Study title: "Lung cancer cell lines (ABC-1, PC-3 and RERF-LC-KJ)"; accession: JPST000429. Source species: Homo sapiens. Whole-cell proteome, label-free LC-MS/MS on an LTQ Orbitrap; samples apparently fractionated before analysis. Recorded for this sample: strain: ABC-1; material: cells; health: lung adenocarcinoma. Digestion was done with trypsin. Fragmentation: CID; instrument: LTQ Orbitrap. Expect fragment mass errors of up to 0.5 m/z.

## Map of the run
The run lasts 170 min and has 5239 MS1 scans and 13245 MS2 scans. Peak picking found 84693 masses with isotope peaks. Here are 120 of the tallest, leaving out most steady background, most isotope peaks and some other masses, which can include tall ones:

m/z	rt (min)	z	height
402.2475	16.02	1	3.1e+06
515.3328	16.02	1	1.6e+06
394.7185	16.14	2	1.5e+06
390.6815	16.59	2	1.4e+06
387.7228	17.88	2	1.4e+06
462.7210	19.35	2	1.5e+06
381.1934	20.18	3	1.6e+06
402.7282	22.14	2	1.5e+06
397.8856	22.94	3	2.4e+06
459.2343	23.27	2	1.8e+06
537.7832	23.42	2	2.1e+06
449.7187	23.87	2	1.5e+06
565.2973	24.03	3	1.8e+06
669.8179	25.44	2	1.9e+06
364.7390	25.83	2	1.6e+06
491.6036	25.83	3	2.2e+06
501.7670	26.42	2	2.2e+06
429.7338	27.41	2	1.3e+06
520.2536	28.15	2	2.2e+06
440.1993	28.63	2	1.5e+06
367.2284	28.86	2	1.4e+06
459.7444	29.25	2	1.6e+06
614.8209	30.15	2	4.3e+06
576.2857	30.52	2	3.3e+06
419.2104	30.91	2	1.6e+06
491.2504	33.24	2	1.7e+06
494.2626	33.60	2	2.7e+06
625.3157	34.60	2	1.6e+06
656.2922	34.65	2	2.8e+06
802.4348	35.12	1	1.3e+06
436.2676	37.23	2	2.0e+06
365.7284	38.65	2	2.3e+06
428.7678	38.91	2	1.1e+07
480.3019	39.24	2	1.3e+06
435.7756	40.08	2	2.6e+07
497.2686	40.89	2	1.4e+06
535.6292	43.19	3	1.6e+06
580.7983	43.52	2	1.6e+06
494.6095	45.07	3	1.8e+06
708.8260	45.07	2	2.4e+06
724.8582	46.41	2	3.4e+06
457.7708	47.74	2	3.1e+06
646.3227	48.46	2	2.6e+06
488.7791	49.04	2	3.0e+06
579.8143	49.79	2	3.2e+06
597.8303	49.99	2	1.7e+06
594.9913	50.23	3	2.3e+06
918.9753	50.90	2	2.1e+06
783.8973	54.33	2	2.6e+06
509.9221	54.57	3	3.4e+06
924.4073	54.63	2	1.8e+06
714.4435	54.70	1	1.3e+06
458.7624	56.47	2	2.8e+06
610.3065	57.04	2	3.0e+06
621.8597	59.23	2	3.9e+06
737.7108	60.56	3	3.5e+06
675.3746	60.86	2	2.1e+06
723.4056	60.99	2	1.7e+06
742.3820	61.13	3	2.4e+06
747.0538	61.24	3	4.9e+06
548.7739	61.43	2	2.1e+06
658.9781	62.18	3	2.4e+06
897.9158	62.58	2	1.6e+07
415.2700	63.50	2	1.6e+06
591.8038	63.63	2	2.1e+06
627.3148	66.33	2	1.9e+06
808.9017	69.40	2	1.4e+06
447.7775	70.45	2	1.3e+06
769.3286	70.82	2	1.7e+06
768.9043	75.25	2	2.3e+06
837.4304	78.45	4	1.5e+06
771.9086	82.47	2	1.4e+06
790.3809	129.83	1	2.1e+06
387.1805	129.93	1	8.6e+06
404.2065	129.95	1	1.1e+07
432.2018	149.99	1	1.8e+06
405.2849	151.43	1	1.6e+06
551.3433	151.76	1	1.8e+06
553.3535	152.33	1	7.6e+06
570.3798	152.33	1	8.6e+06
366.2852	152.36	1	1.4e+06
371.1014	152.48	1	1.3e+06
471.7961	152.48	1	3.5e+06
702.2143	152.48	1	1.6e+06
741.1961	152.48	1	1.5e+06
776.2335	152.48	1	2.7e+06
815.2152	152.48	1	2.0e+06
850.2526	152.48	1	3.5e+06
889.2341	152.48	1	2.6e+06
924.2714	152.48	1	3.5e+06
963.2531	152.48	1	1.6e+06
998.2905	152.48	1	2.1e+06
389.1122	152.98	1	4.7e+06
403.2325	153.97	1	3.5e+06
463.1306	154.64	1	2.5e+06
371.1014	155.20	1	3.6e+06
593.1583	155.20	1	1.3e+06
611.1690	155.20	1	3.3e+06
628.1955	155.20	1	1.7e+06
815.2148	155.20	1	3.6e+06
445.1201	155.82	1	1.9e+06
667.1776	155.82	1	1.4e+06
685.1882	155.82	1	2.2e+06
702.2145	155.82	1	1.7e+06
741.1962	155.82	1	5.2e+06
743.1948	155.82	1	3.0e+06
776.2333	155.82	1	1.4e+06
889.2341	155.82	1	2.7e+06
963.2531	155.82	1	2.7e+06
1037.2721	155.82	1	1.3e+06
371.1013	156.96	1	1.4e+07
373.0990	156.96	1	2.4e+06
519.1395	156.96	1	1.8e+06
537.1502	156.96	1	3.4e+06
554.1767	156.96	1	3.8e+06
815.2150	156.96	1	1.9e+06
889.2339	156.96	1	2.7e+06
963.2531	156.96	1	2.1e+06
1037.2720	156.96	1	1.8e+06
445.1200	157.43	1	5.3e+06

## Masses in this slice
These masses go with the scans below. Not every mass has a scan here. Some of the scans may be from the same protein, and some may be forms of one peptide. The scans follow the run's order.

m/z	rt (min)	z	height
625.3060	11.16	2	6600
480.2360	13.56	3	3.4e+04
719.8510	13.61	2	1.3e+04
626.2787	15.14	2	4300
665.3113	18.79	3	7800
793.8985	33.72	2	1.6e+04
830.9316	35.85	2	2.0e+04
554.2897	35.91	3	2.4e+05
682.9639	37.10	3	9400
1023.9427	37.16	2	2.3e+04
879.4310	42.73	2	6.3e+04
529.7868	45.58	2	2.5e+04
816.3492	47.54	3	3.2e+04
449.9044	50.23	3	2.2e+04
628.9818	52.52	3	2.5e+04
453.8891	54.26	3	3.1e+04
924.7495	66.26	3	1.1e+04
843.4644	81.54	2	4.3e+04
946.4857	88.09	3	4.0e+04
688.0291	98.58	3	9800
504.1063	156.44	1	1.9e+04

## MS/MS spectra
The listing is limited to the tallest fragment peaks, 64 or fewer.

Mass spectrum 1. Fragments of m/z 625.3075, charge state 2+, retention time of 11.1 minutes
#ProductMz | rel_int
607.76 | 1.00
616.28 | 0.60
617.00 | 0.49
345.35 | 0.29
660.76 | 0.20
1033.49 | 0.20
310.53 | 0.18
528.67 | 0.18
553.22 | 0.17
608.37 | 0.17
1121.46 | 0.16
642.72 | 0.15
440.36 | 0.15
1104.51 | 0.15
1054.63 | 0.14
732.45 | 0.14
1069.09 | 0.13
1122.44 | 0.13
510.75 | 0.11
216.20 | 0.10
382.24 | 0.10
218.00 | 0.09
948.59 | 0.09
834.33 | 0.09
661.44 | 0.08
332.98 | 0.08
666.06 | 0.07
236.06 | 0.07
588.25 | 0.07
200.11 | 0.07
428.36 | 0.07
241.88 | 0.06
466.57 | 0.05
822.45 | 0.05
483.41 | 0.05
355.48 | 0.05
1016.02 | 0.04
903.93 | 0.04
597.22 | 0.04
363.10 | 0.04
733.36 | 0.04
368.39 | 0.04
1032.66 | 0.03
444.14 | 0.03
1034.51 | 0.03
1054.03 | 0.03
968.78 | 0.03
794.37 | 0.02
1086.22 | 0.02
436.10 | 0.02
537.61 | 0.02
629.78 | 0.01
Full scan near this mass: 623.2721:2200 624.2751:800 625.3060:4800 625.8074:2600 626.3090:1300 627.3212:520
Likeliest peptide: KSNSTAAQEDAK
Posterior probability: 0.99
Other contenders: -
Source protein: Zinc finger protein 185 (ZNF185, O15231)
Identified fragments: 218.00: y2, 661.44: y6, 732.45: y7, 1121.46: y11, 216.20: b2, 1032.66: b10, 200.11: y2-H2O, 444.14: y4-H2O, 1104.51: y11-NH3, 616.28: precursor-H2O^2+, 733.36: y7 iso1, 1122.44: y11 iso1

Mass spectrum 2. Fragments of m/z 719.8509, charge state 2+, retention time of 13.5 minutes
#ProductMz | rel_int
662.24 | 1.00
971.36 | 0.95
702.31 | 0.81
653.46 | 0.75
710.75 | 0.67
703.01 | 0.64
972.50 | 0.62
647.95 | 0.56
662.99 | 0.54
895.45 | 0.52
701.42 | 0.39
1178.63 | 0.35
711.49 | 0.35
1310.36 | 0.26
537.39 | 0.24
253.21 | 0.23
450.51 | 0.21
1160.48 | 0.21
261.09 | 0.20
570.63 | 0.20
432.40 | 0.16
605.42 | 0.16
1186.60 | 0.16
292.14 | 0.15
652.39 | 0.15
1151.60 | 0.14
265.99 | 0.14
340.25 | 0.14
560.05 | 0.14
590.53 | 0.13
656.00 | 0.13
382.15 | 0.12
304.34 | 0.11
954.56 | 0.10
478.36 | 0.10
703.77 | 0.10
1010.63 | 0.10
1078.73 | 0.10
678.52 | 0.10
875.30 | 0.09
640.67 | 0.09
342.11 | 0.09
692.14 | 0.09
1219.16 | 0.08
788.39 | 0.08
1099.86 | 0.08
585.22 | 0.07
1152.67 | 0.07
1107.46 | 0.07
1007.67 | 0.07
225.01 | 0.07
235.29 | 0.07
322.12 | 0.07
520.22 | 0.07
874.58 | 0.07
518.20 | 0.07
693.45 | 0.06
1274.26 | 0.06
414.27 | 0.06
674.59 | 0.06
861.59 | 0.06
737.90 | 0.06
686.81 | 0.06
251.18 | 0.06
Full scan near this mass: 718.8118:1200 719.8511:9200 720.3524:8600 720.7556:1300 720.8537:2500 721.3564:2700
Likeliest peptide: DHSKPISNPSDNK
Posterior probability: 0.99
Other contenders: -
Source protein: Trans-Golgi network integral membrane protein 2 (TGOLN2, O43493)
Identified fragments: 261.09: y2, 560.05: y5, 874.58: y8, 971.36: y9, 1186.60: y11, 662.24: y12^2+, 253.21: b2, 340.25: b3, 678.52: b6, 1178.63: b11, 235.29: b2-H2O, 322.12: b3-H2O, 861.59: b8-H2O, 1160.48: b11-H2O, 225.01: a2, 537.39: a5, 710.75: precursor-H2O^2+, 972.50: y9 iso1

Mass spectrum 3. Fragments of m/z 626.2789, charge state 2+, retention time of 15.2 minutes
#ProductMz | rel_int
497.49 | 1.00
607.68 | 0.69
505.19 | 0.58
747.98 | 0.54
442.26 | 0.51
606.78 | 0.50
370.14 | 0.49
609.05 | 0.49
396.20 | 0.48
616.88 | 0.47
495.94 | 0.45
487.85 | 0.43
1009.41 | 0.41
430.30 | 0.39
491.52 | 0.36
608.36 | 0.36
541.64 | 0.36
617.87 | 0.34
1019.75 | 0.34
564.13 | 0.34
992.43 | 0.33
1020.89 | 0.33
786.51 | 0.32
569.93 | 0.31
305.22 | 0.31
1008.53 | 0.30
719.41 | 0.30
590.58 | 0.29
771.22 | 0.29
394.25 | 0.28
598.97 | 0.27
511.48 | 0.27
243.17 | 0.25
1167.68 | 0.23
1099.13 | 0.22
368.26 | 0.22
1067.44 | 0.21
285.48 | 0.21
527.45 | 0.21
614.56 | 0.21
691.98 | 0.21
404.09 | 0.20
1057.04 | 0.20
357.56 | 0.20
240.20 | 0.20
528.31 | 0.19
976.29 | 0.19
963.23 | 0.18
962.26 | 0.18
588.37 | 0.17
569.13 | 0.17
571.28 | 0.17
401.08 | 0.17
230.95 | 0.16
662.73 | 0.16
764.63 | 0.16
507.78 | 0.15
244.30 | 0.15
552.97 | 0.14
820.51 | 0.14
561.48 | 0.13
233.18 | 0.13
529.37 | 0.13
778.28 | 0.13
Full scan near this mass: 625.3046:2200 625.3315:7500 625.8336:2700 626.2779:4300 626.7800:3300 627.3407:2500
Likeliest peptide: NQAC[+71.0371]C[+71.0371]VQSEK
Posterior probability: 0.90
Other contenders: -
Source protein: GDH/6PGL endoplasmic bifunctional protein (H6PD, O95479)
Identified fragments: 1009.41: y8, 505.19: y8^2+, 243.17: b2, 976.29: b8

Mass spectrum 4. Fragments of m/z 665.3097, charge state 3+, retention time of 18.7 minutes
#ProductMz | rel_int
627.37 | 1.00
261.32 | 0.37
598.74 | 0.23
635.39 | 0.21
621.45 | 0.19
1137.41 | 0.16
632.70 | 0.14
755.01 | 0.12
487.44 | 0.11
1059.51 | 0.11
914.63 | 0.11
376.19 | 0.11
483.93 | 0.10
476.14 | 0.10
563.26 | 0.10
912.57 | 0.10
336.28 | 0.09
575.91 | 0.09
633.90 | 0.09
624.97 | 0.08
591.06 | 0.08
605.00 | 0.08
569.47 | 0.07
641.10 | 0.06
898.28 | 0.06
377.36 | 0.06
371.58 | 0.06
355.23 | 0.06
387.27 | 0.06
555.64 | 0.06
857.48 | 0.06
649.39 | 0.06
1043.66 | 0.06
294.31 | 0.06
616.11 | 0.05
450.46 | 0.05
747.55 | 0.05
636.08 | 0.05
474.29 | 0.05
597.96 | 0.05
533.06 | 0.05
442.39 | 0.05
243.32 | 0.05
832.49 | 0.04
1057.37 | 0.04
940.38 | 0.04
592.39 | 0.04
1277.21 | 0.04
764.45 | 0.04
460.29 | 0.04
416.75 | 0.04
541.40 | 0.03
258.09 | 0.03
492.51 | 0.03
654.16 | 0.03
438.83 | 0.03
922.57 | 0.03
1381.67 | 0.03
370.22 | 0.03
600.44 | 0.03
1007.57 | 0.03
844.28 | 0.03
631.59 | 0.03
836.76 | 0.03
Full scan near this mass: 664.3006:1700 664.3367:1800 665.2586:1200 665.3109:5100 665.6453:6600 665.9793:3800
Likeliest peptide: DPTQHKEDEGEIQPENK
Posterior probability: 0.98
Other contenders: -
Source protein: Shootin-1 (SHTN1, A0MZ66)
Identified fragments: 261.32: y2, 487.44: y4, 857.48: y7, 914.63: y8, 1043.66: y9, 940.38: y16^2+, 627.37: y16^3+, 442.39: b4, 476.14: b8^2+, 1137.41: b10, 569.47: b10^2+, 243.32: y2-H2O, 635.39: y11-H2O^2+, 624.97: b11-H2O^2+, 621.45: y16-H2O^3+ or y16-NH3^3+

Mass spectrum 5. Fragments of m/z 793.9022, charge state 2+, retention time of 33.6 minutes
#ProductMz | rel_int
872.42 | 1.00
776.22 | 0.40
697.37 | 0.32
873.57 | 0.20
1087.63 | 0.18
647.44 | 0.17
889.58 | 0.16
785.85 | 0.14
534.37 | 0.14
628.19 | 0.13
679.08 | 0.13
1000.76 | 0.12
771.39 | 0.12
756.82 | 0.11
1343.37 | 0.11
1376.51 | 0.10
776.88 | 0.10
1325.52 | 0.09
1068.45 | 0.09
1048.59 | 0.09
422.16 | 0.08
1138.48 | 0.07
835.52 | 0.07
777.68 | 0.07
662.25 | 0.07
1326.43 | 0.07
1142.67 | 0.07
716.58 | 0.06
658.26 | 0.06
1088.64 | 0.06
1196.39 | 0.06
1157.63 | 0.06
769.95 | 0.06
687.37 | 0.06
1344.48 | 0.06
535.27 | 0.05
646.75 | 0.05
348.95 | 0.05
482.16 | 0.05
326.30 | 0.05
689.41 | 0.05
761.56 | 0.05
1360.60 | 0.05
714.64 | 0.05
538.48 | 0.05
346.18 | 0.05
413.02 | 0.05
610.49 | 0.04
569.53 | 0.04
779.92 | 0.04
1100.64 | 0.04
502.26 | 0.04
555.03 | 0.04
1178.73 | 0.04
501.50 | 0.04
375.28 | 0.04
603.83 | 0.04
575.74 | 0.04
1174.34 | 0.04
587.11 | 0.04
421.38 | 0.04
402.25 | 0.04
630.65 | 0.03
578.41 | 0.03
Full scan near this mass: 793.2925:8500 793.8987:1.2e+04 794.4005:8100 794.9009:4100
Likeliest peptide: PIDSSSQPQQQFPK
Posterior probability: 0.99
Other contenders: -
Source protein: Zinc finger protein 185 (ZNF185, O15231)
Identified fragments: 647.44: y5, 872.42: y7, 1000.76: y8, 1087.63: y9, 1376.51: y12, 326.30: b3, 413.02: b4, 587.11: b6, 1068.45: b10, 1196.39: b11, 1343.37: b12, 502.26: y4-NH3, 1157.63: y10-NH3, 482.16: b5-H2O, 697.37: b7-H2O, 1325.52: b12-H2O, 687.37: a7, 785.85: precursor-NH3^2+, 873.57: y7 iso1, 1088.64: y9 iso1, 1344.48: b12 iso1

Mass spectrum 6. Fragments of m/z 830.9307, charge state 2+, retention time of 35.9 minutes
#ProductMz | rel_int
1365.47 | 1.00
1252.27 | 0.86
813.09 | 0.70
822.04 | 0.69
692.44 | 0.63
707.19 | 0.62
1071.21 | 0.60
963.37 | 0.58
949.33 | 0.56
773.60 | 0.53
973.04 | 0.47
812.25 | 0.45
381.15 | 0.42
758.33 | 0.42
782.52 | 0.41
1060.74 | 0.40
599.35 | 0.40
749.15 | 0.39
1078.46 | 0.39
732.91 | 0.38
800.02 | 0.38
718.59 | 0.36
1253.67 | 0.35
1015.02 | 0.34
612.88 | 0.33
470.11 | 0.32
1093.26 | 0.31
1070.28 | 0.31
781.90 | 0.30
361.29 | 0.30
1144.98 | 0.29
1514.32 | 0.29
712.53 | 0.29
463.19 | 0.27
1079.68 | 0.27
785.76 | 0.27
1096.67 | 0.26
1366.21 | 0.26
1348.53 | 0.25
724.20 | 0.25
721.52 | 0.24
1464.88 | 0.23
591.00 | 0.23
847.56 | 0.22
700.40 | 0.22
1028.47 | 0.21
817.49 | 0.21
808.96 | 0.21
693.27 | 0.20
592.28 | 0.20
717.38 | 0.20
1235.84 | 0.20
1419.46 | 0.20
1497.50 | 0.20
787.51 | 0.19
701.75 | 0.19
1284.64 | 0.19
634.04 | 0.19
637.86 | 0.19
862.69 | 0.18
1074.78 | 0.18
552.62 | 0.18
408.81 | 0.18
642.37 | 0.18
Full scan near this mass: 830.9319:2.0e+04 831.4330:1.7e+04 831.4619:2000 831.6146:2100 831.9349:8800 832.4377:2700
Likeliest peptide: PVVIC[+71.0371]DKEDTETIK
Posterior probability: 0.90
Other contenders: -
Source protein: Glutamine--fructose-6-phosphate aminotransferase [isomerizing] 1 (GFPT1, Q06210)
Identified fragments: 361.29: y3, 591.00: y5, 963.37: y8, 1078.46: y9, 1252.27: y10, 1365.47: y11, 732.91: y12^2+, 782.52: y13^2+, 1070.28: b9, 1348.53: y11-NH3, 1497.50: b13-NH3, 822.04: precursor-H2O^2+

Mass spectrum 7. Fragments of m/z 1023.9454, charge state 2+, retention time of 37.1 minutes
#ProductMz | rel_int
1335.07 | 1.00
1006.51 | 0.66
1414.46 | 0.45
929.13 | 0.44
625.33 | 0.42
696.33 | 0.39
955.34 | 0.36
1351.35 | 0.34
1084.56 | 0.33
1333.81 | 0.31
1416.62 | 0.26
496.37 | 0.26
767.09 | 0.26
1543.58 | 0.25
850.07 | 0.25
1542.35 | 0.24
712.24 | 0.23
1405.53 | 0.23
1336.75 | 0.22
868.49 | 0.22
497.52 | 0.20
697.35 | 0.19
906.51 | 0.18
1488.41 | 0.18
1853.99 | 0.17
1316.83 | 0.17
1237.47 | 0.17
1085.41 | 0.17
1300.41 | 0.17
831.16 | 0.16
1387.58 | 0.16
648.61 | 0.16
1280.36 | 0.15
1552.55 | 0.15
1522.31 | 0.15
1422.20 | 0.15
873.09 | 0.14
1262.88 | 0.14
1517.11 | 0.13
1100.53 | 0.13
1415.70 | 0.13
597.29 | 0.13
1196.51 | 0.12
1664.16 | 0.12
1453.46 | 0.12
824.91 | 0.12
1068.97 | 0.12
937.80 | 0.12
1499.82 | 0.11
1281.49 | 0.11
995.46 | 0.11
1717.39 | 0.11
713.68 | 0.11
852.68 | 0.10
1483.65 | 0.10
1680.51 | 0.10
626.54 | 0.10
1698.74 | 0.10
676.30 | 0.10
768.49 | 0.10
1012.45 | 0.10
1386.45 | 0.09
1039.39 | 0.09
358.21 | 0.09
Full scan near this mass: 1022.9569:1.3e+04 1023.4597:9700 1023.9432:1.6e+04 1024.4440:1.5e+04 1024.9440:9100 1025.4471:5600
Likeliest peptide: ATGTSSGANSEESTAAEFC[+71.0371]R
Posterior probability: 0.90
Other contenders: -
Source protein: Stromal interaction molecule 1 (STIM1, Q13586)
Identified fragments: 496.37: y3, 625.33: y4, 696.33: y5, 767.09: y6, 868.49: y7, 955.34: y8, 1084.56: y9, 1300.41: y11, 1414.46: y12, 937.80: y18^2+, 1280.36: b14, 1351.35: b15, 1698.74: b18, 1196.51: y10-NH3, 929.13: y18-H2O^2+, 1405.53: b16-NH3, 697.35: y5 iso1, 1085.41: y9 iso1, 1281.49: b14 iso1

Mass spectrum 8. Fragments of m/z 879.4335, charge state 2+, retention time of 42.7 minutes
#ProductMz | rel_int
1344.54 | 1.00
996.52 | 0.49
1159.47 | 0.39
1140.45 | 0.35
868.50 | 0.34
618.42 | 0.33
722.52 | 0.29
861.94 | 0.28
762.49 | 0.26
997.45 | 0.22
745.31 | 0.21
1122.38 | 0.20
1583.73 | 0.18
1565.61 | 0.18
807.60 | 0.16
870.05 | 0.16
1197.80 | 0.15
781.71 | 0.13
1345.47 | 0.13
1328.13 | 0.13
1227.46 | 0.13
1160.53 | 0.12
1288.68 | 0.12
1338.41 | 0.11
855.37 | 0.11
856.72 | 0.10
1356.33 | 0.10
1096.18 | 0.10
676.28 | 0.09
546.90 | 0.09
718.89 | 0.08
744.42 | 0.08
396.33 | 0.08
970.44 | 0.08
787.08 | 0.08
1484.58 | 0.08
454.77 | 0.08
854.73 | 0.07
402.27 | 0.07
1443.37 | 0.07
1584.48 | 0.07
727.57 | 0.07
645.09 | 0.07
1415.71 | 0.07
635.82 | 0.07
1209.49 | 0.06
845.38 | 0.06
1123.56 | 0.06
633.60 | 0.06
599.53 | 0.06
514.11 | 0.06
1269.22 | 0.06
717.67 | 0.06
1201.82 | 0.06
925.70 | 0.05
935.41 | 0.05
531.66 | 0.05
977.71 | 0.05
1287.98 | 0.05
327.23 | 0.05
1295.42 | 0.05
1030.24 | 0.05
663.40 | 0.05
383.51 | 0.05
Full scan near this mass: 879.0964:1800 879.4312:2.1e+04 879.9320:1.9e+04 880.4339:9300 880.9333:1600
Likeliest peptide: GSAVVGQYQSYSEQVR
Posterior probability: 0.99
Other contenders: -
Source protein: GDH/6PGL endoplasmic bifunctional protein (H6PD, O95479)
Identified fragments: 402.27: y3, 618.42: y5, 868.50: y7, 996.52: y8, 1159.47: y9, 1344.54: y11, 722.52: y12^2+, 807.60: y14^2+, 599.53: b7, 762.49: b8, 977.71: b10, 1140.45: b11, 1227.46: b12, 1484.58: b14, 1583.73: b15, 396.33: b5-H2O, 744.42: b8-H2O, 745.31: b8-NH3, 1209.49: b12-H2O, 1565.61: b15-H2O, 997.45: y8 iso1, 1160.53: y9 iso1, 1345.47: y11 iso1

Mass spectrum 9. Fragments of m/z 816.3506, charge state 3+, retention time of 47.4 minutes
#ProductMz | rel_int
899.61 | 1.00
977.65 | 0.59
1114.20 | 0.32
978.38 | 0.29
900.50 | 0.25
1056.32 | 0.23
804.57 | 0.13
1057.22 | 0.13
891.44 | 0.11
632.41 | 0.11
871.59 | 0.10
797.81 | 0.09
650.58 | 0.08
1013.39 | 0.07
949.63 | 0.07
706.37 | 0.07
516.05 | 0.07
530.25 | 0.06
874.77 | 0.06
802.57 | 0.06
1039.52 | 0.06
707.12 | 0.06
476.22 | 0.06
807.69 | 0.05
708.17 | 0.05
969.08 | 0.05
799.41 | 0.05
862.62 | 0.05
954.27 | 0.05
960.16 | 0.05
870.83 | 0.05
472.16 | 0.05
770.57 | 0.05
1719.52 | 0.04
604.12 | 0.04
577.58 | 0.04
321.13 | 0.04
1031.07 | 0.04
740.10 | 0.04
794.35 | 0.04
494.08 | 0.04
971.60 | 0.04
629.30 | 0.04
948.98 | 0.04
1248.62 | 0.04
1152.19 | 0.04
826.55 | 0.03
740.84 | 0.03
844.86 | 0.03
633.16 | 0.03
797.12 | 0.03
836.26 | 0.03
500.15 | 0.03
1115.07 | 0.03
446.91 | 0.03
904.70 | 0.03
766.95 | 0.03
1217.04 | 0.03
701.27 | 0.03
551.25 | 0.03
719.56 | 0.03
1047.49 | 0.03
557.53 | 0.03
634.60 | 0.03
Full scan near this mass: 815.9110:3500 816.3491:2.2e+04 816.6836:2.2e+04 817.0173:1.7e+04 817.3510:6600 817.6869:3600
Likeliest peptide: GYDSAGVGFDGGNDKDWEANAC[+71.0371]K
Posterior probability: 0.90
Other contenders: -
Source protein: Glutamine--fructose-6-phosphate aminotransferase [isomerizing] 1 (GFPT1, Q06210)
Identified fragments: 321.13: y2, 706.37: y6, 446.91: y7^2+, 740.10: y13^2+, 870.83: y15^2+, 899.61: y16^2+, 948.98: y17^2+, 977.65: y18^2+, 1056.32: y20^2+, 1114.20: y21^2+, 494.08: b5, 551.25: b6, 871.59: b17^2+, 971.60: b19^2+, 476.22: b5-H2O, 632.41: b7-H2O, 797.81: y14^2+ or y22^3+

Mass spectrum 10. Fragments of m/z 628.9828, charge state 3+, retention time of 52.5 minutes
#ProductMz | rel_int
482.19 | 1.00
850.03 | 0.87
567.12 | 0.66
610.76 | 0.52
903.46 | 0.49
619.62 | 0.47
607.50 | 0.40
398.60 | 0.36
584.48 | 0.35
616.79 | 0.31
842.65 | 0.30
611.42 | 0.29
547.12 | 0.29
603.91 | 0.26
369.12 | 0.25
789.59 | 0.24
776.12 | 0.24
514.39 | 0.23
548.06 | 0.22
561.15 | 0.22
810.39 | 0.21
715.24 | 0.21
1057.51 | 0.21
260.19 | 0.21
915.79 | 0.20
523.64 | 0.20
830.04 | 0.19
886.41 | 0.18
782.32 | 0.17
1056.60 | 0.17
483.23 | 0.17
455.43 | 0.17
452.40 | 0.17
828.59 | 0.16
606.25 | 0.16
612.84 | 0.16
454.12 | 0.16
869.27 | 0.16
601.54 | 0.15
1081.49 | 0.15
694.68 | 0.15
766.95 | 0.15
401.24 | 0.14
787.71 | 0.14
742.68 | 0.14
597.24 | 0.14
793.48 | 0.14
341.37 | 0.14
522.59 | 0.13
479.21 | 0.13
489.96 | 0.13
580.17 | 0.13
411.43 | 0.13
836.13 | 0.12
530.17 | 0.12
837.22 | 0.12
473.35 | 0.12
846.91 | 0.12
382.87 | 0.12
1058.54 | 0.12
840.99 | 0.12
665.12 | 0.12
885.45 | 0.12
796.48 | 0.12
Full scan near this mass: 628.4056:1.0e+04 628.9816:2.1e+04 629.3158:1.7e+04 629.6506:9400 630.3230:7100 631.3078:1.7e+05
Likeliest peptide: DLLGYLNGEASTSASIDR via the M+3 peak
Posterior probability: 0.50
Other contenders: -
Source protein: Parafibromin (CDC73, Q6P1J9), if the peptide is right
Identified fragments: 561.15: y5, 454.12: y9^2+, 547.12: y11^2+, 742.68: y14^2+, 789.59: b7, 567.12: b11^2+

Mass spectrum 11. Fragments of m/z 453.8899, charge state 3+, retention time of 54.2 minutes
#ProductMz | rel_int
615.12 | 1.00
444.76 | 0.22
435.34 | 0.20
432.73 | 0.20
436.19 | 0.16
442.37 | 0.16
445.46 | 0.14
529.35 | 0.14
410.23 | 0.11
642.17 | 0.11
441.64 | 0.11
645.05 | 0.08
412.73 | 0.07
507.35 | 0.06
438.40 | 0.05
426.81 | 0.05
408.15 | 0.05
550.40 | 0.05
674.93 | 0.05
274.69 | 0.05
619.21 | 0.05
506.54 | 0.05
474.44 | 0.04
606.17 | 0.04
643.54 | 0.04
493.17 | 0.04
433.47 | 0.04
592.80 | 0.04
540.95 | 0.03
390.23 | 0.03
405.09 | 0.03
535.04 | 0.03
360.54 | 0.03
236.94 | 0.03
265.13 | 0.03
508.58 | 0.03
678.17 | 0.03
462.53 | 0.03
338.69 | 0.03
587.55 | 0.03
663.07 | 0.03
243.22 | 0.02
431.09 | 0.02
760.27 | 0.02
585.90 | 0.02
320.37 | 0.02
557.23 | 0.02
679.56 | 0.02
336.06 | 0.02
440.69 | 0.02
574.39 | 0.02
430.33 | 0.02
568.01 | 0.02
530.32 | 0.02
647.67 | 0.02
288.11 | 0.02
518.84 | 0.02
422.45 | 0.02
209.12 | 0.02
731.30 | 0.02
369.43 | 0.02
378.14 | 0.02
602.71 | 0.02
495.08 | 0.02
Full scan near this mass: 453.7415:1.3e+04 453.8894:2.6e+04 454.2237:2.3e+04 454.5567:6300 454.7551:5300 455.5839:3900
Likeliest peptide: AGAGSGAGGERWQR
Posterior probability: 0.55
Other contenders: -
Source protein: Alpha-1-syntrophin (SNTA1, Q13424), if the peptide is right
Identified fragments: 444.76: y7^2+, 645.05: y13^2+, 529.35: b12^2+ or b8

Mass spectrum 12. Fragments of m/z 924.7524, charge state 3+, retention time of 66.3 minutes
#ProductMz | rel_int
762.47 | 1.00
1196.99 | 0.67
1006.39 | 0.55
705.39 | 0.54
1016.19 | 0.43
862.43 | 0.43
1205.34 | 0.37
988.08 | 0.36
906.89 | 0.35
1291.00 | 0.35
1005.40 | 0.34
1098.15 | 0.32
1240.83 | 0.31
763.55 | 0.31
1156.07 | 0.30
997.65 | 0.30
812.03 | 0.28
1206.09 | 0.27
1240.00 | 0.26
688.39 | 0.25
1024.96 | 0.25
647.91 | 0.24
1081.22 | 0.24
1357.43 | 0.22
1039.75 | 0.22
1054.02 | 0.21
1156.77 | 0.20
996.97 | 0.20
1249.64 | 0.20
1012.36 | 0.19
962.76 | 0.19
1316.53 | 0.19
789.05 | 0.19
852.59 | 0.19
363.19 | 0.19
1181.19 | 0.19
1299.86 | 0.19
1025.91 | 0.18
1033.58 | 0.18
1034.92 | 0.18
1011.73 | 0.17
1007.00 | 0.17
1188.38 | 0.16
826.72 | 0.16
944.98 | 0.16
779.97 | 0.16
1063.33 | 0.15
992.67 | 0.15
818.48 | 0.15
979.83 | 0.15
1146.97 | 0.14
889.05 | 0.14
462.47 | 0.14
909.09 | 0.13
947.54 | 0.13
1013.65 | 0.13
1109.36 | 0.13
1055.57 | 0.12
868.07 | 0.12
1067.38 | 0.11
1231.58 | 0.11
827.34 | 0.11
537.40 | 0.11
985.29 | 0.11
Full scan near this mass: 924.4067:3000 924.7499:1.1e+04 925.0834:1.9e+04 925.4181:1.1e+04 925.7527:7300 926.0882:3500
Likeliest peptide: ESGYC[+71.0371]TGHEPDSLEFSTVGGWVSTR
Posterior probability: 0.90
Other contenders: -
Source protein: Alkyldihydroxyacetonephosphate synthase, peroxisomal (AGPS, O00116)
Identified fragments: 363.19: y3, 462.47: y4, 705.39: y6, 762.47: y7, 962.76: y9, 789.05: b14^2+, 862.43: b15^2+, 1006.39: b18^2+, 1034.92: b19^2+, 1063.33: b20^2+, 1156.07: b21^2+, 1205.34: b22^2+, 1299.86: b24^2+, 688.39: y6-NH3, 1316.53: b12-H2O, 947.54: b17-H2O^2+, 996.97: b18-H2O^2+, 1054.02: b20-H2O^2+

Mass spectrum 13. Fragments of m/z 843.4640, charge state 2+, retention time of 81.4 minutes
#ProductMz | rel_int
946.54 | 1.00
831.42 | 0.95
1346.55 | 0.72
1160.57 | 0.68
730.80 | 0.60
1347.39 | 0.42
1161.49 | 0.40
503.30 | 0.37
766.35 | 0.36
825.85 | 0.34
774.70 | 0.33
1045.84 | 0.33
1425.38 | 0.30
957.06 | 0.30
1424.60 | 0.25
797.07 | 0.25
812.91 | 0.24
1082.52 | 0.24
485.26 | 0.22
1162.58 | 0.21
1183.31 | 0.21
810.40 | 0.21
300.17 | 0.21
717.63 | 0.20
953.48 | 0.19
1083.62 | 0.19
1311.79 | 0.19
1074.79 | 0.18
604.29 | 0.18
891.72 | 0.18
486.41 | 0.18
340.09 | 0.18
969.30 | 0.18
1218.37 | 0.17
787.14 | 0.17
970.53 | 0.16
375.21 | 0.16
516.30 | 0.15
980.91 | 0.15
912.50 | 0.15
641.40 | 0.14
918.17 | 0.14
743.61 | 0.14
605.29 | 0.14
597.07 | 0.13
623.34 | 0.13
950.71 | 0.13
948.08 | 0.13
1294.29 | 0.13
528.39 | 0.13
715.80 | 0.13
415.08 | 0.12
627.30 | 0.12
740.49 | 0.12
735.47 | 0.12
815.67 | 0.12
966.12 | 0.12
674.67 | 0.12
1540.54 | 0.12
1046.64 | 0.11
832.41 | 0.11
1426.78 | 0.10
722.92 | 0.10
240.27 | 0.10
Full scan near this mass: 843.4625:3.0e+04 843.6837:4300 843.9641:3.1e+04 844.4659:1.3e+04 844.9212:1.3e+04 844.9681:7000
Likeliest peptide: YQALKIHAEEKLDK
Posterior probability: 0.85
Other contenders: -
Source protein: Transforming acidic coiled-coil-containing protein 1 (TACC1, O75410)
Identified fragments: 375.21: y3, 503.30: y4, 969.30: y8, 1082.52: y9, 604.29: b5, 1311.79: b11, 1424.60: b12, 485.26: y4-H2O or y8^2+, 1083.62: y9 iso1

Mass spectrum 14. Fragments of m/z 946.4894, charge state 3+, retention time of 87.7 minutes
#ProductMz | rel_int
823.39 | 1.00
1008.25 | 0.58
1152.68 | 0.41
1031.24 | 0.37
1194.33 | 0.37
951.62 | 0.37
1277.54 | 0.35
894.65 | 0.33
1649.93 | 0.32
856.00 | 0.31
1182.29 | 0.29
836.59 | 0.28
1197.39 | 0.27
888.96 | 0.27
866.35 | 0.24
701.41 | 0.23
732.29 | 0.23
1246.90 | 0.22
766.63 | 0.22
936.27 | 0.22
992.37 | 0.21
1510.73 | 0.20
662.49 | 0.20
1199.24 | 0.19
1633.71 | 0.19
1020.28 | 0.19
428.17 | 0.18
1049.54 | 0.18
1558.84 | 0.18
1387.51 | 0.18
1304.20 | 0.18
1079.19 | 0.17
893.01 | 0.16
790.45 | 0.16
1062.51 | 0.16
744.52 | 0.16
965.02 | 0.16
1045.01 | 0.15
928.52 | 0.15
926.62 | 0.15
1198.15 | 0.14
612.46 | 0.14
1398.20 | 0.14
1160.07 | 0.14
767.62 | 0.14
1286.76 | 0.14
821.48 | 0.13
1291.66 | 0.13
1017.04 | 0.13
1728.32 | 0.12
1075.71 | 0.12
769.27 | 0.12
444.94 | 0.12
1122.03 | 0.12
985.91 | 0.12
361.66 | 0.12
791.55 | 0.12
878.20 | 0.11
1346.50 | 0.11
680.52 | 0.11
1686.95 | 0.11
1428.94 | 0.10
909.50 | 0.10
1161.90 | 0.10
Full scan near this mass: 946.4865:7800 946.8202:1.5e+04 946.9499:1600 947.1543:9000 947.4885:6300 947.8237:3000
Likeliest peptide: EGILSDEIYC[+71.0371]PPETAVLLGSYAVQAK
Posterior probability: 0.90
Other contenders: -
Source protein: Ezrin (EZR, P15311)
Identified fragments: 444.94: y4, 823.39: y8, 936.27: y9, 1049.54: y10, 909.50: y17^2+, 1020.28: b9, 1194.33: b10, 1291.66: b11, 894.65: b16^2+, 951.62: b17^2+, 1008.25: b18^2+, 1161.90: b21^2+, 1197.39: b22^2+, 1246.90: b23^2+, 428.17: y4-NH3, 1152.68: b21-H2O^2+, 992.37: a9

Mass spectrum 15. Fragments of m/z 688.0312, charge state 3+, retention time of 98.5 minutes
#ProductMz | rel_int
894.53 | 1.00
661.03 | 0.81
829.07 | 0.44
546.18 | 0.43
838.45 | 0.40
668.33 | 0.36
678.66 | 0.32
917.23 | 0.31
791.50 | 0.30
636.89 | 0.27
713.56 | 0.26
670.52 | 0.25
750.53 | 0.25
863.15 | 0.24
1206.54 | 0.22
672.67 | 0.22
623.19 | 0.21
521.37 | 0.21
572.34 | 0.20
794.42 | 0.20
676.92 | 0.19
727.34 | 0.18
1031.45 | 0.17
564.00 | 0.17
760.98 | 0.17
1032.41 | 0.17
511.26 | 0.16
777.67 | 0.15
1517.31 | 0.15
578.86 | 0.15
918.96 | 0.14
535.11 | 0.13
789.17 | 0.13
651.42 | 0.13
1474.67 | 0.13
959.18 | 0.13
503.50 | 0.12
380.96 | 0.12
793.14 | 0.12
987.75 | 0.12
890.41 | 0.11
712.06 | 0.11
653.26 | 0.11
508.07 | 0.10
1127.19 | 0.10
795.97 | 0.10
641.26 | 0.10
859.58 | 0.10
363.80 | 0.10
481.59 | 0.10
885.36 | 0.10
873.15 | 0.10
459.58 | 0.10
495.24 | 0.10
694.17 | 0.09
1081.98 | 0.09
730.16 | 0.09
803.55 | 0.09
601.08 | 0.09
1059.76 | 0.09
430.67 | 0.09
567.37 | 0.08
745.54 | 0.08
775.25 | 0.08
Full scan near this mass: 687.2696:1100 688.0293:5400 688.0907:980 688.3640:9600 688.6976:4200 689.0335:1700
Likeliest peptide: NGQVELNEFLQLMSAIQK
Posterior probability: 0.80
Other contenders: -
Source protein: Glycerol-3-phosphate dehydrogenase, mitochondrial (GPD2, P43304), if the peptide is right
Identified fragments: 546.18: y5, 641.26: b6, 636.89: b11^2+, 894.53: b16^2+, 623.19: b6-H2O, 829.07: b15-H2O^2+, 885.36: b16-H2O^2+, 1031.45: y9 or b9

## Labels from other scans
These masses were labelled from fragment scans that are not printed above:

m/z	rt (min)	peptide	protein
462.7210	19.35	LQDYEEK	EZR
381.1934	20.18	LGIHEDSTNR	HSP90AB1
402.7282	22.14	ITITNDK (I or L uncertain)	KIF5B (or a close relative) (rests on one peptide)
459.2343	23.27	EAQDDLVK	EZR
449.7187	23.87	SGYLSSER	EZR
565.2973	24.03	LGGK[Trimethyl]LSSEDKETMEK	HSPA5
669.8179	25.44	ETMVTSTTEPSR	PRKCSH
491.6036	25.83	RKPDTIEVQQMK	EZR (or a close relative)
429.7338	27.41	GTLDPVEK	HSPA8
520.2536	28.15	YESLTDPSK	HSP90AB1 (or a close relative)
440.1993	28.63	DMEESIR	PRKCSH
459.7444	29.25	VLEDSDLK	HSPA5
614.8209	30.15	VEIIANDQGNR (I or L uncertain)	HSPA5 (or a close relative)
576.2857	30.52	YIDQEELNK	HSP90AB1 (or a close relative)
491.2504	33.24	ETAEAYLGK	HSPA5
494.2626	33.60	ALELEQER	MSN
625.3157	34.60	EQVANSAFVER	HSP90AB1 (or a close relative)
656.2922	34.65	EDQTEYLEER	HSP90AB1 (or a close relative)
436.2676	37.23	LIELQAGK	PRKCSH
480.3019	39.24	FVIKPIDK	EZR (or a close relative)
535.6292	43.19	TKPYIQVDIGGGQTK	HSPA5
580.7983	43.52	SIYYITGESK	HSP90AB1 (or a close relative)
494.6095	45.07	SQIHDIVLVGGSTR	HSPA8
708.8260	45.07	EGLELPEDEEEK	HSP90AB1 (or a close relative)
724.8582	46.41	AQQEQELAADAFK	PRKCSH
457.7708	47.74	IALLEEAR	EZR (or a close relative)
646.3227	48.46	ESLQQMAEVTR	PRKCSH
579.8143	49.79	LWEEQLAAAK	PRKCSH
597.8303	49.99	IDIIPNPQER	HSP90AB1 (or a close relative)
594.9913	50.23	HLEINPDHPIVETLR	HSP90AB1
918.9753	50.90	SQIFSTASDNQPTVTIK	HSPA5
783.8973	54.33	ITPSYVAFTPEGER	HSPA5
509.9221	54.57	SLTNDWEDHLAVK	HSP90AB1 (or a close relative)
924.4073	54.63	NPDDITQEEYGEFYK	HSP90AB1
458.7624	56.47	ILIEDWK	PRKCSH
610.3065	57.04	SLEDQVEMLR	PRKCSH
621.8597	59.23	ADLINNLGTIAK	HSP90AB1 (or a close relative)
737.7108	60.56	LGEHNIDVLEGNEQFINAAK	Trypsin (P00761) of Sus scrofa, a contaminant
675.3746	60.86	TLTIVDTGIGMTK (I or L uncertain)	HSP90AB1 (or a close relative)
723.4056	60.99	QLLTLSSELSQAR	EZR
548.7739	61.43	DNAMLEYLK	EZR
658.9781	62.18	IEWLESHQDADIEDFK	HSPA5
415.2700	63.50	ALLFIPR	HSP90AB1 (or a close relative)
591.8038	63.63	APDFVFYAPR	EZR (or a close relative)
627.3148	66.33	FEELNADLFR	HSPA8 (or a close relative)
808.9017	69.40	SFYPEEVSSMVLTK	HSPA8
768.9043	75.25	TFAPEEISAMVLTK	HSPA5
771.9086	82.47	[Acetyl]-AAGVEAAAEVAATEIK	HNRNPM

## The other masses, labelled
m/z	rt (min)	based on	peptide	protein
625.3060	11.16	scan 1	KSNSTAAQEDAK	ZNF185
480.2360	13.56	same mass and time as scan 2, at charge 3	DHSKPISNPSDNK	TGOLN2
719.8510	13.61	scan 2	DHSKPISNPSDNK	TGOLN2
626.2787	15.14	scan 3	NQAC[+71.0371]C[+71.0371]VQSEK	H6PD
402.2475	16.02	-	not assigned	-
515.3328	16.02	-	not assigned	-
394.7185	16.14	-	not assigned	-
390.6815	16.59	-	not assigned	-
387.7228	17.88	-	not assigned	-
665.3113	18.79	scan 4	DPTQHKEDEGEIQPENK	SHTN1
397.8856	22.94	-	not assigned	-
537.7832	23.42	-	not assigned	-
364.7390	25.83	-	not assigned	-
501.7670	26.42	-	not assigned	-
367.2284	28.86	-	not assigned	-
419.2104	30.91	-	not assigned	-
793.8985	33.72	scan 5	PIDSSSQPQQQFPK	ZNF185
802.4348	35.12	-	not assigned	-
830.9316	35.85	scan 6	PVVIC[+71.0371]DKEDTETIK	GFPT1
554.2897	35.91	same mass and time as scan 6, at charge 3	PVVIC[+71.0371]DKEDTETIK	GFPT1
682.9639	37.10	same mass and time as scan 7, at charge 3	ATGTSSGANSEESTAAEFC[+71.0371]R	STIM1
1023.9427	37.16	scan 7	ATGTSSGANSEESTAAEFC[+71.0371]R	STIM1
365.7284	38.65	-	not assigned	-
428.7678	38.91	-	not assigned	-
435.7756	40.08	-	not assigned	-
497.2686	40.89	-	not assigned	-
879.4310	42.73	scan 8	GSAVVGQYQSYSEQVR	H6PD
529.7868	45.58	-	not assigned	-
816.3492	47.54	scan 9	GYDSAGVGFDGGNDKDWEANAC[+71.0371]K	GFPT1
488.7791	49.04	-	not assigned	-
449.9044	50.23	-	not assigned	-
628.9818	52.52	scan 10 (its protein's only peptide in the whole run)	DLLGYLNGEASTSASIDR via the M+3 peak (only a guess)	CDC73, if the peptide is right (rests on one peptide)
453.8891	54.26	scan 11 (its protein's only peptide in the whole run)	AGAGSGAGGERWQR (uncertain)	SNTA1, if the peptide is right (rests on one peptide)
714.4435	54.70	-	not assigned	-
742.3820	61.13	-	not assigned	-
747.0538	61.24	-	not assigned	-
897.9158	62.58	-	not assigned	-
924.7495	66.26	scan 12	ESGYC[+71.0371]TGHEPDSLEFSTVGGWVSTR	AGPS
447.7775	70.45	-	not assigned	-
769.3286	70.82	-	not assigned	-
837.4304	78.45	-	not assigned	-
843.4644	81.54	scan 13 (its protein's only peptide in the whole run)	YQALKIHAEEKLDK	TACC1 (rests on one peptide)
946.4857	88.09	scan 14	EGILSDEIYC[+71.0371]PPETAVLLGSYAVQAK	EZR
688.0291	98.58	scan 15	NGQVELNEFLQLMSAIQK (uncertain)	GPD2, if the peptide is right
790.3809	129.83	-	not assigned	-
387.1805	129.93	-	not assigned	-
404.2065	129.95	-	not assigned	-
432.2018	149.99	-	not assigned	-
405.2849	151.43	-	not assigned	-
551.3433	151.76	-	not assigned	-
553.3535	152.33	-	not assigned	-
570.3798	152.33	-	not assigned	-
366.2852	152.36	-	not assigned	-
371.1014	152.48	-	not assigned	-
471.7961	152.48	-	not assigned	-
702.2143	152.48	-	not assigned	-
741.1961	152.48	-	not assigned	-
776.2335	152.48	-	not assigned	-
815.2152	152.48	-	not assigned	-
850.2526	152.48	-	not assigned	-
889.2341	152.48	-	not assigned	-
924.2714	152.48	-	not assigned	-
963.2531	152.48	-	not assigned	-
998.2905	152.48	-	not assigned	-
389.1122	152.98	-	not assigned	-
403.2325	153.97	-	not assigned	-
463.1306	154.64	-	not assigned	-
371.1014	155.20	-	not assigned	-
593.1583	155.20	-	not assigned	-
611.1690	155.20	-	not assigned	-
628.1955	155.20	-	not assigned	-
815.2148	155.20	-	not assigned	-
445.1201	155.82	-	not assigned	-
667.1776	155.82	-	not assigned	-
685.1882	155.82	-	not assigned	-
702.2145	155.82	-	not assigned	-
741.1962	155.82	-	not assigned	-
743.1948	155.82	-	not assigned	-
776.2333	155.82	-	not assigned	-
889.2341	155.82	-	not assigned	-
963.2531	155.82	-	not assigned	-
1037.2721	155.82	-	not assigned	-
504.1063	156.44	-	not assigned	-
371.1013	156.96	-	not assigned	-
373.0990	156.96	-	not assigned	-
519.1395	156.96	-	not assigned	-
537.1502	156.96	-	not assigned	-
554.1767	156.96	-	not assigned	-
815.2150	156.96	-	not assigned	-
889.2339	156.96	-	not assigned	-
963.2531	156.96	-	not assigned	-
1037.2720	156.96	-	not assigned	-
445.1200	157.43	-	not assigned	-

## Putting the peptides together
- Scans 1 and 5: 2 peptides of Zinc finger protein 185 (ZNF185, O15231). These scans cover residues 94-107 and 387-398 of its 689 residues.
- Scans 3 and 8: 2 peptides of GDH/6PGL endoplasmic bifunctional protein (H6PD, O95479). These scans cover residues 306-321 and 375-384 of its 791 residues.
- Scans 6 and 9: 2 peptides of Glutamine--fructose-6-phosphate aminotransferase [isomerizing] 1 (GFPT1, Q06210). These scans cover residues 34-56 and 634-647 of its 699 residues.